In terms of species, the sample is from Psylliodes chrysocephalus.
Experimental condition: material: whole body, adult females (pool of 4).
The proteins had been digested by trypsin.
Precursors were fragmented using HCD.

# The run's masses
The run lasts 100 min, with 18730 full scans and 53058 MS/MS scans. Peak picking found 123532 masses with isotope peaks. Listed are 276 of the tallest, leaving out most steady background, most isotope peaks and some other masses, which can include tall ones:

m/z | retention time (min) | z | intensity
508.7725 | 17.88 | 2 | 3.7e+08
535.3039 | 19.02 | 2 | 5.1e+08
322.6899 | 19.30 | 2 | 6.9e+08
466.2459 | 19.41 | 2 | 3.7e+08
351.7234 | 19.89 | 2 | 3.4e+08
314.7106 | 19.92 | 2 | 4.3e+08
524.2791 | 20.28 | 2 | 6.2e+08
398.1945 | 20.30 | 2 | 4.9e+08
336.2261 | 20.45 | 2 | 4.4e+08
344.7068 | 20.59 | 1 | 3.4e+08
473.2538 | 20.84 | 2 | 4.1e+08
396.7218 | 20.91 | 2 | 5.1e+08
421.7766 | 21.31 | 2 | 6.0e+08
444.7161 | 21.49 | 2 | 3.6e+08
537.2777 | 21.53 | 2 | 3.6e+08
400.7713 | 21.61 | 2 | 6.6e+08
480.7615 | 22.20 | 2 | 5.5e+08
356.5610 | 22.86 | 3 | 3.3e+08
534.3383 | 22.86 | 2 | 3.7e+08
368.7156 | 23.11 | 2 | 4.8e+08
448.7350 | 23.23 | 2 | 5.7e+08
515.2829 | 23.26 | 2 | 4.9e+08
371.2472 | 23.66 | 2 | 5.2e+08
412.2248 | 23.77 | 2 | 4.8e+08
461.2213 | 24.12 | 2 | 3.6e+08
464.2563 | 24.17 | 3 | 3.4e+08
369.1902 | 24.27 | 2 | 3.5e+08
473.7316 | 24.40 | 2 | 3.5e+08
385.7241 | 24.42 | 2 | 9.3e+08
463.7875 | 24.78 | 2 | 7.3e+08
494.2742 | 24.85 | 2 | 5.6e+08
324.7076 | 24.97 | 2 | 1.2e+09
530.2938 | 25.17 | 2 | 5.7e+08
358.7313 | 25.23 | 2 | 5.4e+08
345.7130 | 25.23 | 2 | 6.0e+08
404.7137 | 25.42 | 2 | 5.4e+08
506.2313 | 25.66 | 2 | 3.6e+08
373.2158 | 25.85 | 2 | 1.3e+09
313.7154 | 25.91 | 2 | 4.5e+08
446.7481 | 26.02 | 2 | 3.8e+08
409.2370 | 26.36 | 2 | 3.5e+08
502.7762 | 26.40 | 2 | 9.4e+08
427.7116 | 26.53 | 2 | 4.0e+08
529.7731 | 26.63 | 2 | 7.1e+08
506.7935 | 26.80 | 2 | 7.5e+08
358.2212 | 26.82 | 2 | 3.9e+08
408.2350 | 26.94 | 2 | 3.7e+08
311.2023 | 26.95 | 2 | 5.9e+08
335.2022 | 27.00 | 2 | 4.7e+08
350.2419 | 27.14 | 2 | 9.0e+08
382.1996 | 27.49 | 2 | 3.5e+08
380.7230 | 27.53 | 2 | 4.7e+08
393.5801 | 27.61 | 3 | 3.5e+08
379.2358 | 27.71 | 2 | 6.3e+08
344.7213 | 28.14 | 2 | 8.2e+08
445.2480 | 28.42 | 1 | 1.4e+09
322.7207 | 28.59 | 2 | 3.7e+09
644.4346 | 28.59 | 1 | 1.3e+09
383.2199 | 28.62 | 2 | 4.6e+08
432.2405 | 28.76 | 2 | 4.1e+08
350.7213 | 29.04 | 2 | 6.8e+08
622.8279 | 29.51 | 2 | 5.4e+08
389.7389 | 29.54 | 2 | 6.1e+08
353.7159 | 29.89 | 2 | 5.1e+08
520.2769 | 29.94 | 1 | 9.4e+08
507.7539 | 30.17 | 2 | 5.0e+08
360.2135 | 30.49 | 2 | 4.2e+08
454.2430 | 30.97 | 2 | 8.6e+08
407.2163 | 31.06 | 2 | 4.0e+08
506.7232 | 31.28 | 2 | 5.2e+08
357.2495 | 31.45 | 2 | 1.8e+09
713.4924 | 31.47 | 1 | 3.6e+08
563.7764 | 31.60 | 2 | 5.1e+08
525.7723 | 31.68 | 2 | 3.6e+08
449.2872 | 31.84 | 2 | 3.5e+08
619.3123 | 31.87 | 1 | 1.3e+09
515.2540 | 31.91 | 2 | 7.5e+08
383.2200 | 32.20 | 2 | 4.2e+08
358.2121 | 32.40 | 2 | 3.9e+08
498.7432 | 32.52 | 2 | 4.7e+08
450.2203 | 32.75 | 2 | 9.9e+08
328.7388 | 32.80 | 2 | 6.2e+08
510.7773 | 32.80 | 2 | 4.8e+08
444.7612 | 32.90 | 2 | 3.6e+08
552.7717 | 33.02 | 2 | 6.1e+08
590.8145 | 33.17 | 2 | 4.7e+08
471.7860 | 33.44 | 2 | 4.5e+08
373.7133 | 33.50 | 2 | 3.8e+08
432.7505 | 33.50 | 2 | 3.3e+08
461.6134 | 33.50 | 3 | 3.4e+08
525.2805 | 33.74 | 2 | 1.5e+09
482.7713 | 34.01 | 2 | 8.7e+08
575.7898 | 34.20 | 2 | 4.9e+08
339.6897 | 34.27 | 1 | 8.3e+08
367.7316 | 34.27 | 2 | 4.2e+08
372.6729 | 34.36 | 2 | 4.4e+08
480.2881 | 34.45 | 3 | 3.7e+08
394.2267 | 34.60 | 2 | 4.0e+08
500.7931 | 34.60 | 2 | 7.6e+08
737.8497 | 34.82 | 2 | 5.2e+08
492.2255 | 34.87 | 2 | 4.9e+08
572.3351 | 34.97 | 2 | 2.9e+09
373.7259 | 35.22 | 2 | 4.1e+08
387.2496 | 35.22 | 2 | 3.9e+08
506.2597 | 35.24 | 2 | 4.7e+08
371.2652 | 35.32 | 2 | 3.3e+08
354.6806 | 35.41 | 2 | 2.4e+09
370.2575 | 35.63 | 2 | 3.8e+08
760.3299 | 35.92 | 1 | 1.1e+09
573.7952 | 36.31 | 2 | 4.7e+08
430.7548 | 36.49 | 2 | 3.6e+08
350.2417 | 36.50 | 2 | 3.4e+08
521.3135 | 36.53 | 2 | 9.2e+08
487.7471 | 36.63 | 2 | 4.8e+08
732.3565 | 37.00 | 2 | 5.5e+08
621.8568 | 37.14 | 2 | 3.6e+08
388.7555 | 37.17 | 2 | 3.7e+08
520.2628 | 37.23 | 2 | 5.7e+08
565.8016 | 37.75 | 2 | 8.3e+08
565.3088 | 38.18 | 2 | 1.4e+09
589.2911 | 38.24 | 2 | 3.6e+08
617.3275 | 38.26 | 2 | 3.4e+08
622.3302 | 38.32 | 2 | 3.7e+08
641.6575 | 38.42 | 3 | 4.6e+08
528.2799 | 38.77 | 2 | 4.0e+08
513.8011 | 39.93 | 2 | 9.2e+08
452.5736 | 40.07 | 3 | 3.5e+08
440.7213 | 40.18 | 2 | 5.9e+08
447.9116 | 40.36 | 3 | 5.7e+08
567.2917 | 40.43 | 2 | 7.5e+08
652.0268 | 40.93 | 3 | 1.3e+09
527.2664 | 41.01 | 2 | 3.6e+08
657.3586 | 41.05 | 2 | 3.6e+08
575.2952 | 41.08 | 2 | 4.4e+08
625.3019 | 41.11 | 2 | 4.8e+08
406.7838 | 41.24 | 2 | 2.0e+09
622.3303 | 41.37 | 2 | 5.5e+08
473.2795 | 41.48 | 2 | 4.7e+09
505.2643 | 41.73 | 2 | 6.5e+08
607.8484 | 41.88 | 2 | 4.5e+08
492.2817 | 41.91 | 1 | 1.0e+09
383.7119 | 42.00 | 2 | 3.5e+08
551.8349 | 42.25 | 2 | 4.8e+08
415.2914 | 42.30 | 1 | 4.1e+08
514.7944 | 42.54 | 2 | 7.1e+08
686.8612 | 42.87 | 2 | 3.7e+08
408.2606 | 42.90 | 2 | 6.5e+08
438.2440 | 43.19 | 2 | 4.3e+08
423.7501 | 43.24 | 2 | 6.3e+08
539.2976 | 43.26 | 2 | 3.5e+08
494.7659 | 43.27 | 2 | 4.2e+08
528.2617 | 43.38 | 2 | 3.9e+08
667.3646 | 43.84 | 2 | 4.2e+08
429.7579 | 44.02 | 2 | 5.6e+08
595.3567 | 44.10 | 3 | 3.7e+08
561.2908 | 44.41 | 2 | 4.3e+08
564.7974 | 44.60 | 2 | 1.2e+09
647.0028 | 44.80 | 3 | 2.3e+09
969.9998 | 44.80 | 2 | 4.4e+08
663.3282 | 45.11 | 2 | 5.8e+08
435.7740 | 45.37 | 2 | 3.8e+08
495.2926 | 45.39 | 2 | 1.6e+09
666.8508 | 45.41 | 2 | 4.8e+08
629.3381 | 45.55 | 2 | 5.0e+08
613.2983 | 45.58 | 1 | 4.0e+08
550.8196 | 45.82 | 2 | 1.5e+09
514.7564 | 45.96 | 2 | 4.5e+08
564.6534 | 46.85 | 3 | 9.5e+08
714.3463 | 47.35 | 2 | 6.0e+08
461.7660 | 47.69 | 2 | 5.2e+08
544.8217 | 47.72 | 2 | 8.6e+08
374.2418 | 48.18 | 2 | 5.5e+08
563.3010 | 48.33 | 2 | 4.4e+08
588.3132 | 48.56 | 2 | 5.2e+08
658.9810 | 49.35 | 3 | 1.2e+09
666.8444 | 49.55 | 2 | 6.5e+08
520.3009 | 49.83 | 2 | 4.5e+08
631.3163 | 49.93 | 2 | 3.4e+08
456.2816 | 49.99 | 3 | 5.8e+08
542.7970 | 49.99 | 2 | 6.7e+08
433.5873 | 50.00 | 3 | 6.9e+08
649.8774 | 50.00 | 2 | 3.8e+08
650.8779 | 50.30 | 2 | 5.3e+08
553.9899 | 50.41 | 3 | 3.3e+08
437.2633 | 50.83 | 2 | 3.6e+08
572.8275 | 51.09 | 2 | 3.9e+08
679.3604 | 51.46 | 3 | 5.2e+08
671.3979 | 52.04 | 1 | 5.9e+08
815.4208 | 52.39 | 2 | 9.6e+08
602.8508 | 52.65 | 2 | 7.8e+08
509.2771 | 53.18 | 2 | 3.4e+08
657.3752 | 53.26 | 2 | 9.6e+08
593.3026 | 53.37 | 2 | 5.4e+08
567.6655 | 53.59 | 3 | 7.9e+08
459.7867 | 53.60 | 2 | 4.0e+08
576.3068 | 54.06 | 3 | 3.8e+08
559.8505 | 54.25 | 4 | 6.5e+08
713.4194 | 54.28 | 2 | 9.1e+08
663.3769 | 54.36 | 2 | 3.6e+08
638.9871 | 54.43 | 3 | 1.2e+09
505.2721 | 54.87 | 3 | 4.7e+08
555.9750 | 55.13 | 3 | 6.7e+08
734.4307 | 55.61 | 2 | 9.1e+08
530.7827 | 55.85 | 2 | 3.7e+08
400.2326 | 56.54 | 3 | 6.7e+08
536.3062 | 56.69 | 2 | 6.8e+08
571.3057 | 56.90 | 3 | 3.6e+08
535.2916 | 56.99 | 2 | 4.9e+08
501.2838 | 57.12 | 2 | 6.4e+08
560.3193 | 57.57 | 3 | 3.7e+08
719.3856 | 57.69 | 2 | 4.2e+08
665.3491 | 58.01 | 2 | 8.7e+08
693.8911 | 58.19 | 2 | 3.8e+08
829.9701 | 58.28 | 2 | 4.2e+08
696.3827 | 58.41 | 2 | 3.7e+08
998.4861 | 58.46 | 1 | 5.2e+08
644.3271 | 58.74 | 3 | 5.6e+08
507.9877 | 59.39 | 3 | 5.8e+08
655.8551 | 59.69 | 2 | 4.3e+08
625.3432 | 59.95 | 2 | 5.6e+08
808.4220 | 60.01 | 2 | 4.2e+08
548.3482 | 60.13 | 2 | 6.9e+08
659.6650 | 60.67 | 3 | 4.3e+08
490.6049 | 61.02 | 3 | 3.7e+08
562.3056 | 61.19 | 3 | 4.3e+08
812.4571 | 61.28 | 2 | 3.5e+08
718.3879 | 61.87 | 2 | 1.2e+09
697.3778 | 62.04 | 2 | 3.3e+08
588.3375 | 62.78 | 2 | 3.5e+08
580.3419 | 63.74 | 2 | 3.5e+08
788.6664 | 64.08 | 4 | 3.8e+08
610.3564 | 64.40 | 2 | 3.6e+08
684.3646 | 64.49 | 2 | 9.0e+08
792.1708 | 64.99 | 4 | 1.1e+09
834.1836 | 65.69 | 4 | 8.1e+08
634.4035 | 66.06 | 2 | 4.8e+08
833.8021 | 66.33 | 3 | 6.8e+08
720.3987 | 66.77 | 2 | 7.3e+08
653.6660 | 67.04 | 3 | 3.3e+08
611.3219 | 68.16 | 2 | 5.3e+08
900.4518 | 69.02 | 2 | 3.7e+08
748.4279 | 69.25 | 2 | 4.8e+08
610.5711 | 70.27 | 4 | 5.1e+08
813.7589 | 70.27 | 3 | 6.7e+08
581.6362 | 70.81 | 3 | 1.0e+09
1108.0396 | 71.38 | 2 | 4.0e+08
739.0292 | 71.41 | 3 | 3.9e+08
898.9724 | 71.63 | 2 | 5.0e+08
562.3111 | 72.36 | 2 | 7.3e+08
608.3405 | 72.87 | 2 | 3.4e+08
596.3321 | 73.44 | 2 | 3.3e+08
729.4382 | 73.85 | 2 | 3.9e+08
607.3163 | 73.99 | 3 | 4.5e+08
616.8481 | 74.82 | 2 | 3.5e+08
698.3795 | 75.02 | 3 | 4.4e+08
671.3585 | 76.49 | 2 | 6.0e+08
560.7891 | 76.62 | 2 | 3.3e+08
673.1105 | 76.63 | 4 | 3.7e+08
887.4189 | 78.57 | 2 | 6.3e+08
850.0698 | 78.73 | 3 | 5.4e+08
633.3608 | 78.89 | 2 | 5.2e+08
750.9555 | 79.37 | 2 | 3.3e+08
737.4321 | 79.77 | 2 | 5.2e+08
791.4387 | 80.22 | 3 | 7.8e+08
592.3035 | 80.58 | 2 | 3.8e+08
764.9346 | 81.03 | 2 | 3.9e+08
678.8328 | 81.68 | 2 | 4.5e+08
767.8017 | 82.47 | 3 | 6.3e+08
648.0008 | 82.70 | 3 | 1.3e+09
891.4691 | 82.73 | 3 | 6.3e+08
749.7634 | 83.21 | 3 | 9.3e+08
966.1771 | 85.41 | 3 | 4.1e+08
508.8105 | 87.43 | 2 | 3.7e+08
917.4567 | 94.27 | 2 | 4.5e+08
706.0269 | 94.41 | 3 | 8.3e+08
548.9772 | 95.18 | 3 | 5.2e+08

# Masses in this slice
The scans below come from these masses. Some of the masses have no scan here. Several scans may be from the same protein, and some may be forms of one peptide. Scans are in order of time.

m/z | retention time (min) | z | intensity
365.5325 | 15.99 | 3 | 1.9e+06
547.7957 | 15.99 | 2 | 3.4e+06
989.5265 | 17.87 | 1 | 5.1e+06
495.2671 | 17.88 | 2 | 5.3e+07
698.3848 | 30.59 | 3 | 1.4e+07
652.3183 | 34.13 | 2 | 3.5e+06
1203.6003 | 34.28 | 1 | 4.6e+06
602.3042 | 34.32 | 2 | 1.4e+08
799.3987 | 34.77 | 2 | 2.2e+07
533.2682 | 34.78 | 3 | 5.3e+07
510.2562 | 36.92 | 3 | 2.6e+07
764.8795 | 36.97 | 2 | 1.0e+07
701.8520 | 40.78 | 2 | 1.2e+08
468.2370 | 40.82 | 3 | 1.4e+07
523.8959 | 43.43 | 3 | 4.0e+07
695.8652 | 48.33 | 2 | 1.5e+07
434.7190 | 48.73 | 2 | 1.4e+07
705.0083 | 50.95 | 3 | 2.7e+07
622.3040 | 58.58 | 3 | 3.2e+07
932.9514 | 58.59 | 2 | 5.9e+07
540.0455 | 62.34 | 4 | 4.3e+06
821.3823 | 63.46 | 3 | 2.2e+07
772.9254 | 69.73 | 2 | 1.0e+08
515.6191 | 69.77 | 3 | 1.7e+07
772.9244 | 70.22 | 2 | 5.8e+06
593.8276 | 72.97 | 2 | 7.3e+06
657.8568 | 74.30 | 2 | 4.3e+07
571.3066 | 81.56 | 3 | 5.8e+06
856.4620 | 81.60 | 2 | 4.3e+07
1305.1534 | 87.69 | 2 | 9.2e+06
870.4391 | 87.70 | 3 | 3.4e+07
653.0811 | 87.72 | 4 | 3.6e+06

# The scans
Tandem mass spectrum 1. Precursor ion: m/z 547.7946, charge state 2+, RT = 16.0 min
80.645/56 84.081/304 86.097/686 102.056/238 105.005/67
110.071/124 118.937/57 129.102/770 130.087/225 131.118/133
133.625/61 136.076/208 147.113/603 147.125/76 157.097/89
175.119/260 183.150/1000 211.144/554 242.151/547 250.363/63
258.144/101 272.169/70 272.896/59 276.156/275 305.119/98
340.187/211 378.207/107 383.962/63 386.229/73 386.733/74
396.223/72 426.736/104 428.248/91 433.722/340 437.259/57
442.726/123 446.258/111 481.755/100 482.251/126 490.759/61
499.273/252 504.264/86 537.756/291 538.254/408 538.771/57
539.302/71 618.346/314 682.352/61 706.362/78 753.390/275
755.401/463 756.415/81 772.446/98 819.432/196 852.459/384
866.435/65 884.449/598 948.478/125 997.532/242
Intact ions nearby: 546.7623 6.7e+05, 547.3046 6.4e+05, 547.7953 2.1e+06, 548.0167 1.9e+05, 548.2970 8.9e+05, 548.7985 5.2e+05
Possible peptides:
* PLEHATGLEK 99%
Source protein: Uncharacterized protein (PSYICH_LOCUS10974, A0A9P0CYT5)
Fragment annotation:
ion	m/z
a2	183.150
y1-H2O	129.102
L/I immonium	86.097
y1	147.113
y8	884.449
b2	211.144
y7	755.401
y8-H2O++	433.722
y6	618.346
K-NH3 immonium	84.081
y2	276.156
y9++	499.273
y9	997.532
E immonium	102.056
y1-NH3	130.087
b3	340.187
b8	819.432
b9	948.478
H immonium	110.071
y8++	442.726
y4	446.258
y7++	378.207
y2-H2O	258.144
y4-H2O	428.248
b7	706.362
y8-H2O	866.435
y9-NH3++	490.759

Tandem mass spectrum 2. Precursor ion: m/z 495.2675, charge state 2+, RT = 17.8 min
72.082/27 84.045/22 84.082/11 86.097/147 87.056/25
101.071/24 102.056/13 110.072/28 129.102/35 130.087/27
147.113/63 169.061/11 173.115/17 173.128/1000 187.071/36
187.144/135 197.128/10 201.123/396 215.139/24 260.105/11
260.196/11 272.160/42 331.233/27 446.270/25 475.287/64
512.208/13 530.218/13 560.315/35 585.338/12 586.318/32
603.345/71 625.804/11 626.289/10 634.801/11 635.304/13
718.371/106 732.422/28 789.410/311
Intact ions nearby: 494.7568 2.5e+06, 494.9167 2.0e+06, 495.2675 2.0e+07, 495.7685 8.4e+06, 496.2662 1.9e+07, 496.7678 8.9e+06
Possible peptides:
* SLADQGSAIK 99%
Source protein: Protein disulfide-isomerase (PSYICH_LOCUS9341, A0A9P0GF67)
Fragment annotation:
ion	m/z
a2	173.128
b2	201.123
y8	789.410
L/I immonium	86.097
y7	718.371
y6	603.345
y5	475.287
y1	147.113
b3	272.160
internal AD	187.071
y1-H2O	129.102
y6-NH3	586.318
y1-NH3	130.087
y3	331.233
Q immonium	101.071
Q-NH3 immonium	84.045
y6-H2O	585.338
y2	260.196
K-NH3 immonium	84.082

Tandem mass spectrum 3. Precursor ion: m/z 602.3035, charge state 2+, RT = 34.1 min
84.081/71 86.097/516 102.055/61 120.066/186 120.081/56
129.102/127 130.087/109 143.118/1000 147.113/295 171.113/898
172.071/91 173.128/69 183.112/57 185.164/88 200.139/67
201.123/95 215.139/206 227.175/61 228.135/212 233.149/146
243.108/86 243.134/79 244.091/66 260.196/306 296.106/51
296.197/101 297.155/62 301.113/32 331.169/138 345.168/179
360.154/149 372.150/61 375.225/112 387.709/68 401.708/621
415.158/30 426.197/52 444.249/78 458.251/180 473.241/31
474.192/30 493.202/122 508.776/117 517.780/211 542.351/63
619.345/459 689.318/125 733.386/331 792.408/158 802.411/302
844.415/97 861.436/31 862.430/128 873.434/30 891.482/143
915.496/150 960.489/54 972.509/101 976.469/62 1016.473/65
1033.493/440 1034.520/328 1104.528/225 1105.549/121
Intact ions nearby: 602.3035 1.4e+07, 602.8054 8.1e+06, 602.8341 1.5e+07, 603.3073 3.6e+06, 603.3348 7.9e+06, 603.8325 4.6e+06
Possible peptides:
* VAGNENPFDIK 99%
Source protein: Uncharacterized protein (PSYICH_LOCUS10974, A0A9P0CYT5)
Fragment annotation:
ion	m/z
a2	143.118
b2	171.113
L/I immonium	86.097
y5	619.345
y9	1033.493
y6	733.386
y2	260.196
y1	147.113
y10	1104.528
b3	228.135
internal PFD	360.154
y7	862.430
y1-H2O	129.102
y3	375.225
y1-NH3	130.087
y7-H2O	844.415
internal GN	172.071
internal AGN	243.108
K-NH3 immonium	84.081
a3	200.139
internal NE	244.091
y9-NH3	1016.473
y8	976.469
internal AGNE	372.150
E immonium	102.055
F immonium	120.081
internal GNE	301.113
internal PFDI	473.241
internal GNEN	415.158

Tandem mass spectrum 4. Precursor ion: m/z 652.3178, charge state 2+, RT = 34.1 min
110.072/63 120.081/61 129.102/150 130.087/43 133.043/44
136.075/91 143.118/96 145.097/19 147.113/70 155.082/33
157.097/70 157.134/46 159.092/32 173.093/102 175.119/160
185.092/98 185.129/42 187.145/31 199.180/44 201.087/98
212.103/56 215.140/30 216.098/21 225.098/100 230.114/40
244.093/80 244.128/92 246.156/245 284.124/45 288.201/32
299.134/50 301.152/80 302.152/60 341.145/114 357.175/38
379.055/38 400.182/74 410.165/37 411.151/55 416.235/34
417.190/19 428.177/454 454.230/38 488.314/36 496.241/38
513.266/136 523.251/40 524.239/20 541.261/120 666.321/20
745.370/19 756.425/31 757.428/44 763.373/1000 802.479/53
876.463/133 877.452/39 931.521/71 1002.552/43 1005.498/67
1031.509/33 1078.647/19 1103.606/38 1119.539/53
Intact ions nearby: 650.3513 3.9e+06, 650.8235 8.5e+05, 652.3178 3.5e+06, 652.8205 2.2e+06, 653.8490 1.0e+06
Possible peptides:
* SPNEIPSAFDAR 99%
Source protein: Uncharacterized protein (PSYICH_LOCUS10974, A0A9P0CYT5)
Fragment annotation:
ion	m/z
y7	763.373
b4	428.177
y2	246.156
y1	175.119
a5	513.266
y8	876.463
b5	541.261
internal PNE	341.145
b2	185.092
internal NE	244.093
a4	400.182
a2	157.097
y9	1005.498
F immonium	120.081
internal PN	212.103
b4-NH3	411.151
y10	1119.539
b3	299.134
b5-H2O	523.251
internal NEI	357.175
internal PNEI	454.230
b4-H2O	410.165
internal NE-CO	216.098
y6	666.321
b5-NH3	524.239

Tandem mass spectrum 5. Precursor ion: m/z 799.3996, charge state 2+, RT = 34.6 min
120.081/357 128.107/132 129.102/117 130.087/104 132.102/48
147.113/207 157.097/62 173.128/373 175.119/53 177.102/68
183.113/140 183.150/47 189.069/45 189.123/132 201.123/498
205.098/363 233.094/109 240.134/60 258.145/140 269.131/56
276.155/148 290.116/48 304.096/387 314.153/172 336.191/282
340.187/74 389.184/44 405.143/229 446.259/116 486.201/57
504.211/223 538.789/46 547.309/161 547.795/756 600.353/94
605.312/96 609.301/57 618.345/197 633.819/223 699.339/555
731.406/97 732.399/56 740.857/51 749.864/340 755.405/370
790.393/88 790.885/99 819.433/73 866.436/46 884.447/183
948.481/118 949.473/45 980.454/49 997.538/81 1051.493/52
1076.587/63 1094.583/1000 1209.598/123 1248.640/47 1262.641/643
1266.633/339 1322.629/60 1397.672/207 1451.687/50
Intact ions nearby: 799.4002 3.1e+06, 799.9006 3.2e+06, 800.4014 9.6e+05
Compared with scan 1, this peptide measures about 503.21 Da heavier. Recurring here: that scan's y1, y2, y4, y6, y7, y8 and y9. Moved by the same mass: that scan's b8 to 1322.629 (b13 here), b9 to 1451.687 (b14 here).
Possible peptides:
* VTMGDPLEHATGLEK 99%
Source protein: Uncharacterized protein (PSYICH_LOCUS10974, A0A9P0CYT5)
Fragment annotation:
ion	m/z
y10	1094.583
y10++	547.795
y13++	699.339
b2	201.123
internal MGD	304.096
a2	173.128
y7	755.405
y14++	749.864
y12	1266.633
internal TMGD	405.143
y12++	633.819
b5	504.211
y13	1397.672
y1	147.113
y6	618.345
y8	884.447
b3-H2O	314.153
y5	547.309
y2	276.155
b2-H2O	183.113
y2-H2O	258.145
y1-H2O	129.102
y4	446.259
internal TM	233.094
y1-NH3	130.087
precursor-NH3++	790.885
y11++	605.312
precursor-H2O++	790.393
y9	997.538
internal PLE	340.187
b13	1322.629
b5-H2O	486.201
b10	1051.493
y14-H2O++	740.857
b14	1451.687
b9	980.454
internal TMG	290.116
y8-H2O	866.436
y10-H2O++	538.789
internal MG	189.069
b4	389.184

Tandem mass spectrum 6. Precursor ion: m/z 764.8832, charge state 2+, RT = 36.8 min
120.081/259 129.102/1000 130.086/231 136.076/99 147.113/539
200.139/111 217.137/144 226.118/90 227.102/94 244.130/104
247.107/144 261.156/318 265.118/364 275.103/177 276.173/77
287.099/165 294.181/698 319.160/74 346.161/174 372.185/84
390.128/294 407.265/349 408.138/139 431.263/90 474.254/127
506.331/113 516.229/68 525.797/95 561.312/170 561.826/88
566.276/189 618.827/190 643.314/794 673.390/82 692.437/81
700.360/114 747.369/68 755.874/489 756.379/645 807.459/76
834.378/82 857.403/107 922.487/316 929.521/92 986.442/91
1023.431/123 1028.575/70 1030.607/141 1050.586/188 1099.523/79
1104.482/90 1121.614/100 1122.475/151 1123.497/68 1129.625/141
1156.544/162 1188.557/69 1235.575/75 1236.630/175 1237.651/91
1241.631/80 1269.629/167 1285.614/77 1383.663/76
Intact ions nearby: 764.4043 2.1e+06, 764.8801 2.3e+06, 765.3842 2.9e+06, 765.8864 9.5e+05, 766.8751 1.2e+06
Possible peptides:
* EYDAKDDSVVLFK 99%
Source protein: Protein disulfide-isomerase (PSYICH_LOCUS9341, A0A9P0GF67)
Fragment annotation:
ion	m/z
y1-H2O	129.102
y2	294.181
precursor-NH3++	756.379
y1	147.113
precursor-H2O++	755.874
a2	265.118
y3	407.265
y8	922.487
b3-H2O	390.128
F immonium	120.081
y1-NH3	130.086
y11++	618.827
y9	1050.586
b2-H2O	275.103
y11	1236.630
y10++	561.312
b10	1122.475
b3	408.138
b9	1023.431
y12++	700.360
y4	506.331
internal AK	200.139
internal KD	244.130
y10	1121.614
Y immonium	136.076
y9++	525.797
b10-H2O	1104.482
y6	692.437
y2-H2O	276.173
y7	807.459
b11	1235.575
Another precursor seems to contribute: EVDRLEDELGINK, charge 2, m/z 765.39; its peaks: y2 261.156, y4 431.263, y6 673.390, b7 857.403, b8 986.442, b9 1099.523, b10 1156.544, b11 1269.629

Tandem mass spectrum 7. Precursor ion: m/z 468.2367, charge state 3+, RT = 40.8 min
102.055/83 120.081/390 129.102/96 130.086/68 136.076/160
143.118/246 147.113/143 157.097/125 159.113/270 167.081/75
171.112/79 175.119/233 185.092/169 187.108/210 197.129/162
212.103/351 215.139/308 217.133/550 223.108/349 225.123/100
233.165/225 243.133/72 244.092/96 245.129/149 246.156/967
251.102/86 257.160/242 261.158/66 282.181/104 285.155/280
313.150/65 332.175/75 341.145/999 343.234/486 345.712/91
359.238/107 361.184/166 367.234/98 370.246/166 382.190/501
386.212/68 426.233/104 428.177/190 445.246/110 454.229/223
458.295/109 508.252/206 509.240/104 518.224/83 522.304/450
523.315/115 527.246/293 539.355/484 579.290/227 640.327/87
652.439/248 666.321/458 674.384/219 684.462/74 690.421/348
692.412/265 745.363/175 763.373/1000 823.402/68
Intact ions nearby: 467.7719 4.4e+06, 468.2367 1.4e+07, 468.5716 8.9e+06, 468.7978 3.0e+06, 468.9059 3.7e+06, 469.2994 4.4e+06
Against scan 4, this peptide measures about 99.07 Da heavier. Recurring here: that scan's y1, y2, y6 and y7. Shifted by that mass: that scan's b4 to 527.246 (b5 here), b5 to 640.327 (b6 here).
Possible peptides:
* VSPNEIPSAFDAR 99%
Source protein: Uncharacterized protein (PSYICH_LOCUS10974, A0A9P0CYT5)
Fragment annotation:
ion	m/z
y7	763.373
internal PNE	341.145
y2	246.156
y7++	382.190
y6	666.321
F immonium	120.081
b5	527.246
a2	159.113
y1	175.119
y5	579.290
internal PNEI	454.229
b2	187.108
y4	508.252
internal SPNE	428.177
y7-H2O	745.363
y3	361.184
b5-H2O	509.240
b6	640.327
internal PSAFD	518.224
E immonium	102.055

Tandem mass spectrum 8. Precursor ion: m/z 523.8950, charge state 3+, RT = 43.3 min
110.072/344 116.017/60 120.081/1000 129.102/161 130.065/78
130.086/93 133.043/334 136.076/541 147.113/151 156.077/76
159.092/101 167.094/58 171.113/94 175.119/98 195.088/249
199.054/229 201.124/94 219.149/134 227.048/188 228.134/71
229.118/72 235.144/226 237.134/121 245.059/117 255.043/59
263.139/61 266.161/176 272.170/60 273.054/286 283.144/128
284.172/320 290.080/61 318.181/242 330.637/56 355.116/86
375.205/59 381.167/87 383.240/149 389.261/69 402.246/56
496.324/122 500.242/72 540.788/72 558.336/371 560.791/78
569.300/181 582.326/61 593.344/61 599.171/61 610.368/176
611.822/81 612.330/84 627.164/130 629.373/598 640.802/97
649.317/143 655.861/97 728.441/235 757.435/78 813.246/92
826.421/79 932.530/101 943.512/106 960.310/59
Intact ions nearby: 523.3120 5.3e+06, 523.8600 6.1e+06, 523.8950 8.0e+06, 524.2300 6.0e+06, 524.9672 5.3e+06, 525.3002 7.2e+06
Possible peptides:
* C(+39.99)EC(+57.02)GHWFNLVHK 75%
* something else 25%
Source protein: Uncharacterized protein (PSYICH_LOCUS10974, A0A9P0CYT5), if the peptide is right
Fragment annotation:
ion	m/z
F immonium	120.081
H immonium	110.072
C(cam) immonium	133.043
y2	284.172
b2	273.054
internal GH	195.088
y9++	569.300
y5	610.368
y2-H2O	266.161
y1-H2O	129.102
y1	147.113
y3	383.240
y10++	649.317
b5	627.164
y4	496.324
internal VH	237.134
a2	245.059
y7	943.512
W immonium	159.092
y10-NH3++	640.802
y1-NH3	130.086
b6	813.246
internal GHW	381.167
internal C(+57.02)GH	355.116
y9-NH3++	560.791
y6	757.435
y8++	540.788
internal NL	228.134
internal EC(+57.02)	290.080
y5-NH3	593.344
a5	599.171
a1	116.017
internal FNL	375.205
b2-H2O	255.043
b7	960.310
internal GH-CO	167.094

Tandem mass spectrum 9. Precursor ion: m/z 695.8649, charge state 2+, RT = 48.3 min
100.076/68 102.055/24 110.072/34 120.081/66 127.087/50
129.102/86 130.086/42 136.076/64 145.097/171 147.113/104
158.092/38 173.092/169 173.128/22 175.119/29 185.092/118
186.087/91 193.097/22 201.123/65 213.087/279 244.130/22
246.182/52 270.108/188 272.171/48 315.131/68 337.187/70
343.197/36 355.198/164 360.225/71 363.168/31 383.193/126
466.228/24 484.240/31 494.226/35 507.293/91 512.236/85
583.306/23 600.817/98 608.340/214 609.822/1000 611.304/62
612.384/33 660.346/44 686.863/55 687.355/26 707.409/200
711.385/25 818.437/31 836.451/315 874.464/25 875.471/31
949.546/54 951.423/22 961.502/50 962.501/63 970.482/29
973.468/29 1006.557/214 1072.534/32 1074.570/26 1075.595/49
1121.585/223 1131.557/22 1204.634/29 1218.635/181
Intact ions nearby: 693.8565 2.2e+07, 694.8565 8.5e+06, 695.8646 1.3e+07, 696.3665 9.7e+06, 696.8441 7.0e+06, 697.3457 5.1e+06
Possible peptides:
* ATPDGLEVTFNVK 99%
Source protein: POTRA domain-containing protein (PSYICH_LOCUS14960, A0A9P0DDY3)
Fragment annotation:
ion	m/z
y11++	609.822
y7	836.451
internal PD	213.087
y10	1121.585
y5	608.340
y9	1006.557
y6	707.409
internal PDG	270.108
y11	1218.635
a2	145.097
b2	173.092
internal PDGL	383.193
internal PD-CO	185.092
y1	147.113
y11-H2O++	600.817
y4	507.293
y1-H2O	129.102
internal PDGLE	512.236
y3	360.225
F immonium	120.081
internal VT	201.123
internal PDGLEV	611.304
precursor-H2O++	686.863
y2	246.182
y12++	660.346
y1-NH3	130.086
y3-NH3	343.197
y7-H2O	818.437
internal TFN	363.168
precursor-NH3++	687.355
E immonium	102.055
internal VT-CO	173.128

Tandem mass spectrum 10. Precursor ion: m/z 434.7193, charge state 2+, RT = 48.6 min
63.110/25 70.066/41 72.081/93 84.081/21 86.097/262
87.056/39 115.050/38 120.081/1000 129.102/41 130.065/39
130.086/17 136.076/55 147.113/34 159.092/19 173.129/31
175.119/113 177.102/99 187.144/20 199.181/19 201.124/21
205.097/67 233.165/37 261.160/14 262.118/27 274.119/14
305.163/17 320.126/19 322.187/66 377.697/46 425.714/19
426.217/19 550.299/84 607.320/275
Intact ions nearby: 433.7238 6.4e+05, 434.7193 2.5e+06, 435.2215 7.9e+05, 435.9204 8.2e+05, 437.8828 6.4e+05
Possible peptides:
* GGFGDLFR 98%
Source protein: POTRA domain-containing protein (PSYICH_LOCUS14960, A0A9P0DDY3)
Fragment annotation:
ion	m/z
F immonium	120.081
y5	607.320
L/I immonium	86.097
y1	175.119
internal GF-CO	177.102
y4	550.299
internal GF	205.097
y2	322.187
y6++	377.697
a2	87.056
b2	115.050
internal LF-CO	233.165
b3	262.118
precursor-H2O++ isotope	426.217
precursor-H2O++	425.714
internal FGD	320.126
y2-NH3	305.163
internal LF	261.160

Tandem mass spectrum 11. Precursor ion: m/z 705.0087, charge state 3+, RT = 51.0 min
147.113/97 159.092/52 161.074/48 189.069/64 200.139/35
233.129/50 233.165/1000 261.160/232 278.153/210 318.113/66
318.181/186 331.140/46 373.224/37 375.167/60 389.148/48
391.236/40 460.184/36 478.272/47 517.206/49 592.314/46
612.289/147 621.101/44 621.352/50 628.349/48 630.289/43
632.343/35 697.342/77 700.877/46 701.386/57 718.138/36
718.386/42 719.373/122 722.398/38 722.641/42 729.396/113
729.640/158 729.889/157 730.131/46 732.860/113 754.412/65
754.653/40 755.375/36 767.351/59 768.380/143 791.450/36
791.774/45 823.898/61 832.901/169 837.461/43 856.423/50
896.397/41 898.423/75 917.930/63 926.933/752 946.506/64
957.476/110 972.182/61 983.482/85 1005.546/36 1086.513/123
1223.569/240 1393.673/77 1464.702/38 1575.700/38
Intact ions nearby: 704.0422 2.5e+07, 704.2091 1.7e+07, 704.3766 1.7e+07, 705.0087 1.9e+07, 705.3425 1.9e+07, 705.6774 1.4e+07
Possible peptides: no reliable match

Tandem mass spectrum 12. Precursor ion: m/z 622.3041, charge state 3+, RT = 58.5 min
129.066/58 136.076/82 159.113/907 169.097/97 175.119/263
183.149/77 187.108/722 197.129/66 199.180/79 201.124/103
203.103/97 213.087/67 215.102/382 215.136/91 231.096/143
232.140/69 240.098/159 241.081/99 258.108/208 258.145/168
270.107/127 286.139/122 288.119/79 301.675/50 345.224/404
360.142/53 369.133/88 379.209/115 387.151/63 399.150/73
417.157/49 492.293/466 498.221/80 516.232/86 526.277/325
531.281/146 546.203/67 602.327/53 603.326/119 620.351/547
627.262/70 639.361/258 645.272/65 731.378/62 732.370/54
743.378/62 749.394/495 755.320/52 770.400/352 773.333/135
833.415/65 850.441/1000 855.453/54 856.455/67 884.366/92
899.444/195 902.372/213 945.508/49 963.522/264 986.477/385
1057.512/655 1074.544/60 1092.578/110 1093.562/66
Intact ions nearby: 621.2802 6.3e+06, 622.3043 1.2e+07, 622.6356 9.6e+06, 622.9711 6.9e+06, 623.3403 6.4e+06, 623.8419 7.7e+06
Possible peptides:
* VDATEEQELTEQFGIR 99%
Source protein: Protein disulfide-isomerase (PSYICH_LOCUS9341, A0A9P0GF67)
Fragment annotation:
ion	m/z
y7	850.441
a2	187.108
y5	620.351
y6	749.394
y4	492.293
y3	345.224
b2	215.102
y8	963.522
y1	175.119
b8	902.372
internal EQ	258.108
a3	258.145
internal EQ-H2O	240.098
internal TE	231.096
b7	773.333
internal DAT-H2O	270.107
b3	286.139
y5-NH3	603.326
y9	1092.578
internal TE-CO	203.103
b8-H2O	884.366
b5	516.232
b5-H2O	498.221
internal DAT	288.119
b6-H2O	627.262
internal TE-H2O	213.087
y7-NH3	833.415
b6	645.272
internal EEQ	387.151
y6-H2O	731.378
y6-NH3	732.370
internal TEE	360.142
b7-H2O	755.320
y8-H2O	945.508

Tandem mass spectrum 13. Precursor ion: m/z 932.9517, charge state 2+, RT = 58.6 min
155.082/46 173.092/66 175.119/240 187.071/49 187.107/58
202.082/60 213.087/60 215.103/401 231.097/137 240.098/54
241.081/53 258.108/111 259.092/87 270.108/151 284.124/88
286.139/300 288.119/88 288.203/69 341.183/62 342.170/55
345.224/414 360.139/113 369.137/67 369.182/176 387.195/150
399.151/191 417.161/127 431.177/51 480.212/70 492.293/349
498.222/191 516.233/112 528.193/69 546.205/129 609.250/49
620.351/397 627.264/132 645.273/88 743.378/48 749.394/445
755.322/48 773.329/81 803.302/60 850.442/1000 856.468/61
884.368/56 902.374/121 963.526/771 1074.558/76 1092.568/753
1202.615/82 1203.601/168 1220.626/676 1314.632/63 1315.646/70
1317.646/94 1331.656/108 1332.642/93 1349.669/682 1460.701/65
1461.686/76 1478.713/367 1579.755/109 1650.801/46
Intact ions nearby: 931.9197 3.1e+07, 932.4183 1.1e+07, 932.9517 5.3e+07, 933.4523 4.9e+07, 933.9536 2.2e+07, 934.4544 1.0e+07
Same neutral mass as scan 12, at another charge and at about the same time. Shared peaks include that scan's y1, y3, y4, y5, y6, y7, y8 and y9.
Possible peptides:
* VDATEEQELTEQFGIR 99%
Source protein: Protein disulfide-isomerase (PSYICH_LOCUS9341, A0A9P0GF67)
Fragment annotation:
ion	m/z
y7	850.442
y8	963.526
y9	1092.568
y11	1349.669
y10	1220.626
y6	749.394
y3	345.224
b2	215.103
y5	620.351
y12	1478.713
y4	492.293
b3	286.139
y1	175.119
b5-H2O	498.222
y10-NH3	1203.601
internal DAT-H2O	270.108
internal TE	231.097
b6-H2O	627.264
internal DATE	417.161
b8	902.374
internal TEE	360.139
b5	516.233
internal EQ	258.108
y13	1579.755
y11-H2O	1331.656
y11-NH3	1332.642
internal DAT	288.119
b6	645.273
internal EE	259.092
y10-H2O	1202.615
b7	773.329
y12-NH3	1461.686
y9-H2O	1074.558
y2	288.203
internal AT	173.092
y12-H2O	1460.701
internal TE-H2O	213.087
a2	187.107
b8-H2O	884.368
internal EQ-H2O	240.098
internal EE-H2O	241.081
internal ATEE	431.177
internal DA	187.071
b7-H2O	755.322
y14	1650.801
internal AT-H2O	155.082

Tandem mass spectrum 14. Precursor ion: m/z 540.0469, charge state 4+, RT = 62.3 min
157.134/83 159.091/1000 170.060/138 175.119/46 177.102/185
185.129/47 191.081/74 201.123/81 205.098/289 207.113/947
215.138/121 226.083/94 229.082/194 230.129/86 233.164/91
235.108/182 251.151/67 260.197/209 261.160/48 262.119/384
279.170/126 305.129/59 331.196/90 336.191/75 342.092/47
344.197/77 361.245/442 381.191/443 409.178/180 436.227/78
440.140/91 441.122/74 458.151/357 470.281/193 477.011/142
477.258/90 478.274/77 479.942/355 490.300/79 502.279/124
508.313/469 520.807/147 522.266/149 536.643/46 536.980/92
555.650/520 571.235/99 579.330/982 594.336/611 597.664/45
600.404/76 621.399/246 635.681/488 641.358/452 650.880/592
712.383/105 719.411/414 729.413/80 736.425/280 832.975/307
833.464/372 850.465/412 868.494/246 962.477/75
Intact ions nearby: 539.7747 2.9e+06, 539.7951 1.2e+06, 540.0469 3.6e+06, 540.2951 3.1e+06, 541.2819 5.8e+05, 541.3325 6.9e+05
Possible peptides:
* AYWAGGLHLFTPLPFRPGR picked at isotope +1 99%
Source protein: POTRA domain-containing protein (PSYICH_LOCUS14960, A0A9P0DDY3)
Fragment annotation:
ion	m/z
W immonium	159.091
y16+++	579.330
a2	207.113
y10++	594.336
y11++	650.880
y15+++	555.650
y17+++	641.358
y12++	719.411
y12+++	479.942
y15++	832.975
y16++	868.494
y8++	470.281
b2	235.108
y9++	520.807
y6-NH3	712.383
y14+++ isotope	536.980
internal LF-CO	233.164
y6	729.413
internal LH	251.151
internal LF	261.160
y14+++	536.643
y1	175.119

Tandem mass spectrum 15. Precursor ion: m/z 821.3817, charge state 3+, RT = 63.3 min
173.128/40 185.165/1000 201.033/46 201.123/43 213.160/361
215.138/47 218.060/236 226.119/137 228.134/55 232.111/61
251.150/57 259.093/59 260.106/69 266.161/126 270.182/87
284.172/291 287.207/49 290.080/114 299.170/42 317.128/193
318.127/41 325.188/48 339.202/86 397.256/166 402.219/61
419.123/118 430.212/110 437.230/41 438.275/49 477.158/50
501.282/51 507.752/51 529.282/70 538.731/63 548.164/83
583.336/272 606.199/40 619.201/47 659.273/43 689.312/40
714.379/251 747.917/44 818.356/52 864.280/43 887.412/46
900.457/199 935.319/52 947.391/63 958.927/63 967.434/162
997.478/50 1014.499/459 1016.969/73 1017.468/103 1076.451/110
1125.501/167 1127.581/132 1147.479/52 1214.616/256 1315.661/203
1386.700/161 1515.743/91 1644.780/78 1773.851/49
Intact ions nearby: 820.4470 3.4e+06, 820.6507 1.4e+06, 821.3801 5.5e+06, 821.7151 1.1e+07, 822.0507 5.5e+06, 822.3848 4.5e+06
Possible peptides:
* LVGC(+57.02)VC(+57.02)EEEATSINWMWLHK 99%
Source protein: Uncharacterized protein (PSYICH_LOCUS10974, A0A9P0CYT5)
Fragment annotation:
ion	m/z
a2	185.165
y7	1014.499
b2	213.160
y2	284.172
y4	583.336
y9	1214.616
y5	714.379
internal GC(+57.02)	218.060
y10	1315.661
y6	900.457
internal VGC(+57.02)	317.128
y18++	1125.501
y3	397.256
y15++	967.434
y11	1386.700
y8	1127.581
y2-H2O	266.161
internal C(+57.02)EE	419.123
internal C(+57.02)E	290.080
b9	1076.451
b4	430.212
y16++ isotope	1017.468
y12	1515.743
b3	270.182
internal C(+57.02)EEE	548.164
y13	1644.780
y16++	1016.969
b5	529.282
internal C(+57.02)V	260.106
b8	947.391
y15-NH3++	958.927
a4	402.219
internal C(+57.02)V-CO	232.111
internal EE	259.093
internal LH	251.150
internal IN	228.134
b10	1147.479
b7	818.356
y7++	507.752
internal GC(+57.02)VC(+57.02)	477.158
y7-NH3	997.478
y14++	887.412
internal SI	201.123
internal WM	318.127
internal WLH	437.230
b6	689.312
internal SI-CO	173.128

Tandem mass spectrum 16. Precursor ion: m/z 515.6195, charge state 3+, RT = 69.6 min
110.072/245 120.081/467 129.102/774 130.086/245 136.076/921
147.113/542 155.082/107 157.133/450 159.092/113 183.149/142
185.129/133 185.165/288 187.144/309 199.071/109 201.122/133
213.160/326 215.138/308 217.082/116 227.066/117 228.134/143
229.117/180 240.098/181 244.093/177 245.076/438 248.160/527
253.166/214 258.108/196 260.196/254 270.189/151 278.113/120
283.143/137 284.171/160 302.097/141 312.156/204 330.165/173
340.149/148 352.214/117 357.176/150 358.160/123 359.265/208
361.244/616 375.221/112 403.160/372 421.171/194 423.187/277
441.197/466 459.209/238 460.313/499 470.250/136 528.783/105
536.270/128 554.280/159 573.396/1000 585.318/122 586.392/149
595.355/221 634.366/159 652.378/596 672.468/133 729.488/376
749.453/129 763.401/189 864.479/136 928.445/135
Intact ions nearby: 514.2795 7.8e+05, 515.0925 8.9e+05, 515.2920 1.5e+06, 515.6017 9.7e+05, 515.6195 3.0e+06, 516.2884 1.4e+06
Possible peptides:
* EDITLDEGVLVLTK 99%
Source protein: Protein disulfide-isomerase (PSYICH_LOCUS9341, A0A9P0GF67)
Fragment annotation:
ion	m/z
y5	573.396
y1-H2O	129.102
y3	361.244
y1	147.113
y2	248.160
y4	460.313
b4-H2O	441.197
b2	245.076
y7	729.488
y1-NH3	130.086
b4	459.209
a3	330.165
b5-H2O	554.280
b3-H2O	340.149
internal DEG	302.097
y6	672.468
b3	358.160
b2-H2O	227.066
a2	217.082

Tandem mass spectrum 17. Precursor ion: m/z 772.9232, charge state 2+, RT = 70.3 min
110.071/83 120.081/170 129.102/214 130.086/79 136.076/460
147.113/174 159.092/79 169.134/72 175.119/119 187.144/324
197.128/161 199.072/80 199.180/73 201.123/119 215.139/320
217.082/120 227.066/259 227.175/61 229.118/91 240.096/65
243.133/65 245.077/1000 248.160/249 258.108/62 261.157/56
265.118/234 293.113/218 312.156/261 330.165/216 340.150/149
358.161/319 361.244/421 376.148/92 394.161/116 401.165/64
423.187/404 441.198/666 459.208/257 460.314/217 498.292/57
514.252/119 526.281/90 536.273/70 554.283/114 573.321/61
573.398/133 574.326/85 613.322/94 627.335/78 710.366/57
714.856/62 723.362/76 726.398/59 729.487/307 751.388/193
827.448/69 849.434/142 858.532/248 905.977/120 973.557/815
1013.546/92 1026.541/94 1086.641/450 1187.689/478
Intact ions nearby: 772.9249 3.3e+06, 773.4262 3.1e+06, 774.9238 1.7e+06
Same neutral mass as scan 16, in a different charge state. Recurring here: scan 16's b3, b4, y1, y2, y3, y4, y5 and y7.
Possible peptides:
* EDITLDEGVLVLTK 99%
Source protein: Protein disulfide-isomerase (PSYICH_LOCUS9341, A0A9P0GF67)
Fragment annotation:
ion	m/z
b2	245.077
y9	973.557
b4-H2O	441.198
y11	1187.689
y10	1086.641
y3	361.244
internal IT-CO	187.144
internal IT	215.139
b3	358.161
y7	729.487
b2-H2O	227.066
b4	459.208
y2	248.160
y8	858.532
y4	460.314
a3	330.165
y1-H2O	129.102
y1	147.113
internal IT-H2O	197.128
b3-H2O	340.150
y5	573.398
a2	217.082
internal DI-CO	201.123
b5-H2O	554.283
internal DI	229.118
y1-NH3	130.086
internal DEGV	401.165

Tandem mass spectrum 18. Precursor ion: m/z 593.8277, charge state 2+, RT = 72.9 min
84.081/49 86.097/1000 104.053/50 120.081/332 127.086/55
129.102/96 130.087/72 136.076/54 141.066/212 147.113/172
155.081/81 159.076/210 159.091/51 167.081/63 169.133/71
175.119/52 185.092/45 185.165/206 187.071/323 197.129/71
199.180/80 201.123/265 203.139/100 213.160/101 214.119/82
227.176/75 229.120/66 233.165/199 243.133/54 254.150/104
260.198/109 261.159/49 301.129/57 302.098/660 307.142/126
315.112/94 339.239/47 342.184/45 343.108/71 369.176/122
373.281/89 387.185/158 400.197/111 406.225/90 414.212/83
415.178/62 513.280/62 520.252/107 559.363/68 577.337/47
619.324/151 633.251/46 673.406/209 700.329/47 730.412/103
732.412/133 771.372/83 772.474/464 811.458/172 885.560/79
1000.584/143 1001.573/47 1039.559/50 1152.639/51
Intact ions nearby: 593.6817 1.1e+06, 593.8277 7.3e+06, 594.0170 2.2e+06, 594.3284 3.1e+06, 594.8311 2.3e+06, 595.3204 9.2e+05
Possible peptides:
* ADDIVNWLLK 99%
Source protein: Protein disulfide-isomerase (PSYICH_LOCUS9341, A0A9P0GF67)
Fragment annotation:
ion	m/z
L/I immonium	86.097
b3	302.098
y6	772.474
b2	187.071
internal DI-CO	201.123
a2	159.076
y5	673.406
internal IV-CO	185.165
y1	147.113
y8	1000.584
internal VNW	400.197
y2	260.198
internal IV	213.160
y1-H2O	129.102
y3	373.281
internal NWL	414.212
internal VN	214.119
internal LL-CO	199.180
y7	885.560
internal LL	227.176
y1-NH3	130.087
y4	559.363
internal DI	229.120
b4	415.178
internal IVNW	513.280
internal NW	301.129
W immonium	159.091
K-NH3 immonium	84.081

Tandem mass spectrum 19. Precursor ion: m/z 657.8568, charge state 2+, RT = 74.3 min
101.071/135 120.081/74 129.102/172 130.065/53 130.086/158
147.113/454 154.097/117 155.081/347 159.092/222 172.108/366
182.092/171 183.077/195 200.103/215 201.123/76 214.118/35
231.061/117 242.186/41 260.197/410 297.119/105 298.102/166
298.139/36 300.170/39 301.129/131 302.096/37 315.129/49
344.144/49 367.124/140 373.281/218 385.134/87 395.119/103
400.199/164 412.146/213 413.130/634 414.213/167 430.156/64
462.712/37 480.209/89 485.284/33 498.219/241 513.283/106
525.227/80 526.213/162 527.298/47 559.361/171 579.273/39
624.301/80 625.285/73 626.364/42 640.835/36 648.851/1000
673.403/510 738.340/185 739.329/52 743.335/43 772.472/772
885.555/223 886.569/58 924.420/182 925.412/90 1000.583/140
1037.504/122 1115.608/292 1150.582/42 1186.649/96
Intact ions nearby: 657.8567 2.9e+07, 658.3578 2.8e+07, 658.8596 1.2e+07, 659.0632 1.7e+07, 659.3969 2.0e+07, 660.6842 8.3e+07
Against scan 18, the neutral mass is about 128.06 Da heavier. Recurring here: scan 18's y1, y2, y3, y4, y5, y6, y7 and y8. Moved by the same mass: scan 18's b2 to 315.129 (b3 here), b3 to 430.156 (b4 here).
Possible peptides:
* QADDIVNWLLK 99%
Source protein: Protein disulfide-isomerase (PSYICH_LOCUS9341, A0A9P0GF67)
Fragment annotation:
ion	m/z
precursor-H2O++	648.851
y6	772.472
b4-NH3	413.130
y5	673.403
y1	147.113
y2	260.197
a2	172.108
y9	1115.608
y7	885.555
W immonium	159.092
y3	373.281
b2	200.103
b4-H2O	412.146
b2-NH3	183.077
b7-H2O	738.340
b8-H2O	924.420
y1-H2O	129.102
y4	559.361
b2-H2O	182.092
internal NWL	414.213
b3-NH3	298.102
internal VNW	400.199
b5-NH3	526.213
y1-NH3	130.086
y8	1000.583
a1	101.071
internal NW	301.129
b9-H2O	1037.504
internal DD	231.061
internal IVNW	513.283
b3-H2O	297.119
y10	1186.649
b8-NH3	925.412
b5-H2O	525.227
b6-H2O	624.301
b6-NH3	625.285
b4	430.156
b7-NH3	739.329
b3	315.129
internal DDI	344.144
internal NWLL	527.298
b10-H2O	1150.582
y2-H2O	242.186
internal WL	300.170
internal ADD	302.096
internal VN	214.118

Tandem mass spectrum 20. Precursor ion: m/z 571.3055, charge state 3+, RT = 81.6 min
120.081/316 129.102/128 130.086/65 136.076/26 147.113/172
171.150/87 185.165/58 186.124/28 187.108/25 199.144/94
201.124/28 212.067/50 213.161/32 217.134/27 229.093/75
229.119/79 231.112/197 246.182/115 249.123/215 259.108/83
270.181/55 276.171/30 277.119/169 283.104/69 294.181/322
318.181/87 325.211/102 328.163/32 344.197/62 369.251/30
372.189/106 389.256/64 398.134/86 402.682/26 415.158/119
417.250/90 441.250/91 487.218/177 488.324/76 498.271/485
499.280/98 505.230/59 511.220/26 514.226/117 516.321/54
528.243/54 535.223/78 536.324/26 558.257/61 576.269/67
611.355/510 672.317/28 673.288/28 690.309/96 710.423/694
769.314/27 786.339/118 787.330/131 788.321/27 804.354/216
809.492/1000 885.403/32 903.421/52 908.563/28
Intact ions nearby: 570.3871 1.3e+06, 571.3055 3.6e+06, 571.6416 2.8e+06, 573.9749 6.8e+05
Possible peptides:
* EFIDANNVVVLGFFK 99%
Source protein: Protein disulfide-isomerase (PSYICH_LOCUS9341, A0A9P0GF67)
Fragment annotation:
ion	m/z
y7	809.492
y6	710.423
y5	611.355
y4	498.271
y2	294.181
F immonium	120.081
b7	804.354
a2	249.123
b4-H2O	487.218
y1	147.113
b2	277.119
b7-NH3	787.330
y1-H2O	129.102
internal DANN	415.158
b7-H2O	786.339
b3-H2O	372.189
b6	690.309
internal VV	199.144
y3	441.250
internal VLGF	417.250
internal VV-CO	171.150
internal LGF	318.181
b2-H2O	259.108
internal ID	229.119
internal NN	229.093
b5	576.269
y1-NH3	130.086
b5-H2O	558.257
b4	505.230
internal VL-CO	185.165
internal VLG	270.181
b8	903.421
internal VL	213.161
b8-H2O	885.403
internal NNV	328.163
internal VVLG	369.251
y2-H2O	276.171
y8	908.563
b6-NH3	673.288
internal ID-CO	201.124

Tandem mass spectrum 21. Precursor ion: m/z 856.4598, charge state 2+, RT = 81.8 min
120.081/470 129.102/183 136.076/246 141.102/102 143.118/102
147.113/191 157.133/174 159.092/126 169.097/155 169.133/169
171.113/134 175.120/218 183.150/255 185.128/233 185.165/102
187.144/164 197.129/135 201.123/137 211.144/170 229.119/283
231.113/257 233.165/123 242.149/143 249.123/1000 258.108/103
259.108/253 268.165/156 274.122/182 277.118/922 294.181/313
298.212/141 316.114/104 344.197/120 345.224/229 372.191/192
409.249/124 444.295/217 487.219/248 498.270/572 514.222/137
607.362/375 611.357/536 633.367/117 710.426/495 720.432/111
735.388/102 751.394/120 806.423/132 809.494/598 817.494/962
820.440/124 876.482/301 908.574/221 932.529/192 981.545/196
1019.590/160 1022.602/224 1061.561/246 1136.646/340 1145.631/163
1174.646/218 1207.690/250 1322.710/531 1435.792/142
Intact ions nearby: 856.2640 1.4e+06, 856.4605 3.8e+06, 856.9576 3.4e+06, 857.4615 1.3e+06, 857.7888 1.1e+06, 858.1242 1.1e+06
Same neutral mass as scan 20, in a different charge state and at about the same time. Recurring here: scan 20's b2, y1, y2, y4, y5, y6 and y7.
Possible peptides:
* EFIDANNVVVLGFFK 99%
Source protein: Protein disulfide-isomerase (PSYICH_LOCUS9341, A0A9P0GF67)
Fragment annotation:
ion	m/z
a2	249.123
b2	277.118
y7	809.494
y4	498.270
y5	611.357
y12	1322.710
y6	710.426
F immonium	120.081
y10	1136.646
y2	294.181
internal ID	229.119
b2-H2O	259.108
y11	1207.690
b4-H2O	487.219
y9	1022.602
b3-H2O	372.191
y1	147.113
y1-H2O	129.102
y13	1435.792
internal VVV	298.212
internal ID-CO	201.123
internal LG	171.113
internal LG-CO	143.118

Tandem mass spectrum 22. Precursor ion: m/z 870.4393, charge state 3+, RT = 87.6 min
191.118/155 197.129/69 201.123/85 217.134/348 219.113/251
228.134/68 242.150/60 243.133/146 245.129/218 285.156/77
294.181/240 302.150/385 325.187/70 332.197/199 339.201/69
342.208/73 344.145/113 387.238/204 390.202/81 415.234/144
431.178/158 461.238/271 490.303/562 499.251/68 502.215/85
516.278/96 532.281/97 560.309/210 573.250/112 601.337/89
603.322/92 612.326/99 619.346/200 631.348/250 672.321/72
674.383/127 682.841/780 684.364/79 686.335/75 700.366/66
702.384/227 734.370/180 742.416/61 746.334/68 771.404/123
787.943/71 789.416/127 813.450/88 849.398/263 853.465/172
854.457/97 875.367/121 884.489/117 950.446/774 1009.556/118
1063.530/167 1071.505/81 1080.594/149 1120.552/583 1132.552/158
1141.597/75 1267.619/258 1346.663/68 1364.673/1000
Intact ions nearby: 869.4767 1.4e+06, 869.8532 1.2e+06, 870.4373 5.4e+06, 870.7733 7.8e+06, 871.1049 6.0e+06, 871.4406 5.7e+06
Possible peptides:
* AFLEVAASIDDIPFGITDDEPVFK 99%
Source protein: Protein disulfide-isomerase (PSYICH_LOCUS9341, A0A9P0GF67)
Fragment annotation:
ion	m/z
y12	1364.673
y12++	682.841
y8	950.446
y10	1120.552
y4	490.303
internal PFG	302.150
internal PF-CO	217.134
b4	461.238
y7	849.398
y11	1267.619
b2	219.113
b6	631.348
y2	294.181
b7	702.384
internal PF	245.129
b5	560.309
y5	619.346
b3	332.197
y6	734.370
y9	1063.530
b11	1132.552
internal SIDD	431.178
a2	191.118
internal LE	243.133
internal IPFG	415.234
a7	674.383
b8	789.416
b8-H2O	771.404
b9-H2O	884.489
internal IDD	344.145
internal PFGIT	516.278
y5-H2O	601.337
internal SI	201.123
internal FLE	390.202
y3++	197.129
y12-H2O	1346.663
internal VAA	242.150

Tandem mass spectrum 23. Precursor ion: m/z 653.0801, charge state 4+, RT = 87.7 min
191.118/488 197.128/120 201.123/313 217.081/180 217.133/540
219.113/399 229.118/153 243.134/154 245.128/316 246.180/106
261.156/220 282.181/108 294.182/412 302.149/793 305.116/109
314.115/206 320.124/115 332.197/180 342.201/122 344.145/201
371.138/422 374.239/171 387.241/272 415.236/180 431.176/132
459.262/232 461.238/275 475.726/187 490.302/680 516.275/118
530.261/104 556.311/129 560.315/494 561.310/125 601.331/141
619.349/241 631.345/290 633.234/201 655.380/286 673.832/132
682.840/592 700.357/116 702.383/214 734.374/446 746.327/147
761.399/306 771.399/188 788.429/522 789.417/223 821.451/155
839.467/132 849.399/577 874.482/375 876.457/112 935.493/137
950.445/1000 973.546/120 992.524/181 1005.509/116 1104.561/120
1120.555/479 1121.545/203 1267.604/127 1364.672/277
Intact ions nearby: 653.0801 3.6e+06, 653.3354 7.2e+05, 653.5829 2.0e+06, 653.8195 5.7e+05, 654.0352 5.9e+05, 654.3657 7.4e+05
The same neutral mass as scan 22, in a different charge state and at about the same time. Recurring here: that scan's y4, y5, y6, y7, y8, y10, y12 and y12++.
Possible peptides:
* AFLEVAASIDDIPFGITDDEPVFK 99%
Source protein: Protein disulfide-isomerase (PSYICH_LOCUS9341, A0A9P0GF67)
Fragment annotation:
ion	m/z
y8	950.445
internal PFG	302.149
y4	490.302
y12++	682.840
y7	849.399
internal PF-CO	217.133
a2	191.118
y10	1120.555
y6	734.374
y2	294.182
b2	219.113
internal PF	245.128
internal SI	201.123
b6	631.345
y12	1364.672
b4	461.238
y5	619.349
b8	789.417
b7	702.383
internal IDD	344.145
b8-H2O	771.399
y8++	475.726
internal TD	217.081
internal IPFG	415.236
b3	332.197
internal LE	243.134
internal EV	229.118
y5-H2O	601.331
y12-H2O++	673.832
internal SIDD	431.176
internal LEV	342.201
y3++	197.128

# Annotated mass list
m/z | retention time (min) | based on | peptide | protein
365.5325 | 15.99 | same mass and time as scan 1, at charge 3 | PLEHATGLEK | Uncharacterized protein (A0A9P0CYT5)
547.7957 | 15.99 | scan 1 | PLEHATGLEK | Uncharacterized protein (A0A9P0CYT5)
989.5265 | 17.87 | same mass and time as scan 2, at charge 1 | SLADQGSAIK | Protein disulfide-isomerase (A0A9P0GF67)
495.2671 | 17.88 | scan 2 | SLADQGSAIK | Protein disulfide-isomerase (A0A9P0GF67)
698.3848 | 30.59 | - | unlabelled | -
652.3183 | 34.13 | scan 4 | SPNEIPSAFDAR | Uncharacterized protein (A0A9P0CYT5)
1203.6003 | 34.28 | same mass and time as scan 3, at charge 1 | VAGNENPFDIK | Uncharacterized protein (A0A9P0CYT5)
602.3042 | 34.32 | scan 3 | VAGNENPFDIK | Uncharacterized protein (A0A9P0CYT5)
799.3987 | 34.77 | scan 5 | VTMGDPLEHATGLEK | Uncharacterized protein (A0A9P0CYT5)
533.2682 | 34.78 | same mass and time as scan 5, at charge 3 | VTMGDPLEHATGLEK | Uncharacterized protein (A0A9P0CYT5)
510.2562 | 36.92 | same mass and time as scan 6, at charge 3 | EYDAKDDSVVLFK | Protein disulfide-isomerase (A0A9P0GF67)
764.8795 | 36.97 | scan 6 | EYDAKDDSVVLFK | Protein disulfide-isomerase (A0A9P0GF67)
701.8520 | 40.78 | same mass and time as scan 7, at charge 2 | VSPNEIPSAFDAR | Uncharacterized protein (A0A9P0CYT5)
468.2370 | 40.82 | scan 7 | VSPNEIPSAFDAR | Uncharacterized protein (A0A9P0CYT5)
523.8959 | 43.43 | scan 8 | C(+39.99)EC(+57.02)GHWFNLVHK (uncertain) | Uncharacterized protein (A0A9P0CYT5), if the peptide is right
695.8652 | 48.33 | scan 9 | ATPDGLEVTFNVK | POTRA domain-containing protein (A0A9P0DDY3)
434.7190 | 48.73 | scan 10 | GGFGDLFR | POTRA domain-containing protein (A0A9P0DDY3)
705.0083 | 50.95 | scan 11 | unlabelled | -
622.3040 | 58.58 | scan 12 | VDATEEQELTEQFGIR | Protein disulfide-isomerase (A0A9P0GF67)
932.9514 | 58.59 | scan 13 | VDATEEQELTEQFGIR | Protein disulfide-isomerase (A0A9P0GF67)
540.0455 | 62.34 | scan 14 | AYWAGGLHLFTPLPFRPGR picked at isotope +1 | POTRA domain-containing protein (A0A9P0DDY3)
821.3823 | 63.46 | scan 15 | LVGC(+57.02)VC(+57.02)EEEATSINWMWLHK | Uncharacterized protein (A0A9P0CYT5)
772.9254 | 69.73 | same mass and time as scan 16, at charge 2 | EDITLDEGVLVLTK | Protein disulfide-isomerase (A0A9P0GF67)
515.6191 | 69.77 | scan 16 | EDITLDEGVLVLTK | Protein disulfide-isomerase (A0A9P0GF67)
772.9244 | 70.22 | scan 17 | EDITLDEGVLVLTK | Protein disulfide-isomerase (A0A9P0GF67)
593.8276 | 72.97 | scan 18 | ADDIVNWLLK | Protein disulfide-isomerase (A0A9P0GF67)
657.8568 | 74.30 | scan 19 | QADDIVNWLLK | Protein disulfide-isomerase (A0A9P0GF67)
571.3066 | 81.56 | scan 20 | EFIDANNVVVLGFFK | Protein disulfide-isomerase (A0A9P0GF67)
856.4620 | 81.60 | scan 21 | EFIDANNVVVLGFFK | Protein disulfide-isomerase (A0A9P0GF67)
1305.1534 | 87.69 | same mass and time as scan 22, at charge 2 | AFLEVAASIDDIPFGITDDEPVFK | Protein disulfide-isomerase (A0A9P0GF67)
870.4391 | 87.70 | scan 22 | AFLEVAASIDDIPFGITDDEPVFK | Protein disulfide-isomerase (A0A9P0GF67)
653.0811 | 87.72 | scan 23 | AFLEVAASIDDIPFGITDDEPVFK | Protein disulfide-isomerase (A0A9P0GF67)

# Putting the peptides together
- Scans 1, 3, 4, 5, 7 and 15: 6 peptides of Uncharacterized protein (PSYICH_LOCUS10974, A0A9P0CYT5). These scans cover residues 28-42, 49-59 and 69-101 of its 121 residues. Scan 8 may belong here too.
- Scans 2, 6, 12, 13, 16, 17, 18, 19, 20, 21, 22 and 23: 8 peptides of Protein disulfide-isomerase (PSYICH_LOCUS9341, A0A9P0GF67). These scans cover residues 21-34, 72-81, 85-100, 121-131, 148-162 and 171-207 of its 498 residues.
- Scans 9, 10 and 14: 3 peptides of POTRA domain-containing protein (PSYICH_LOCUS14960, A0A9P0DDY3). These scans cover residues 108-120 and 365-391 of its 467 residues.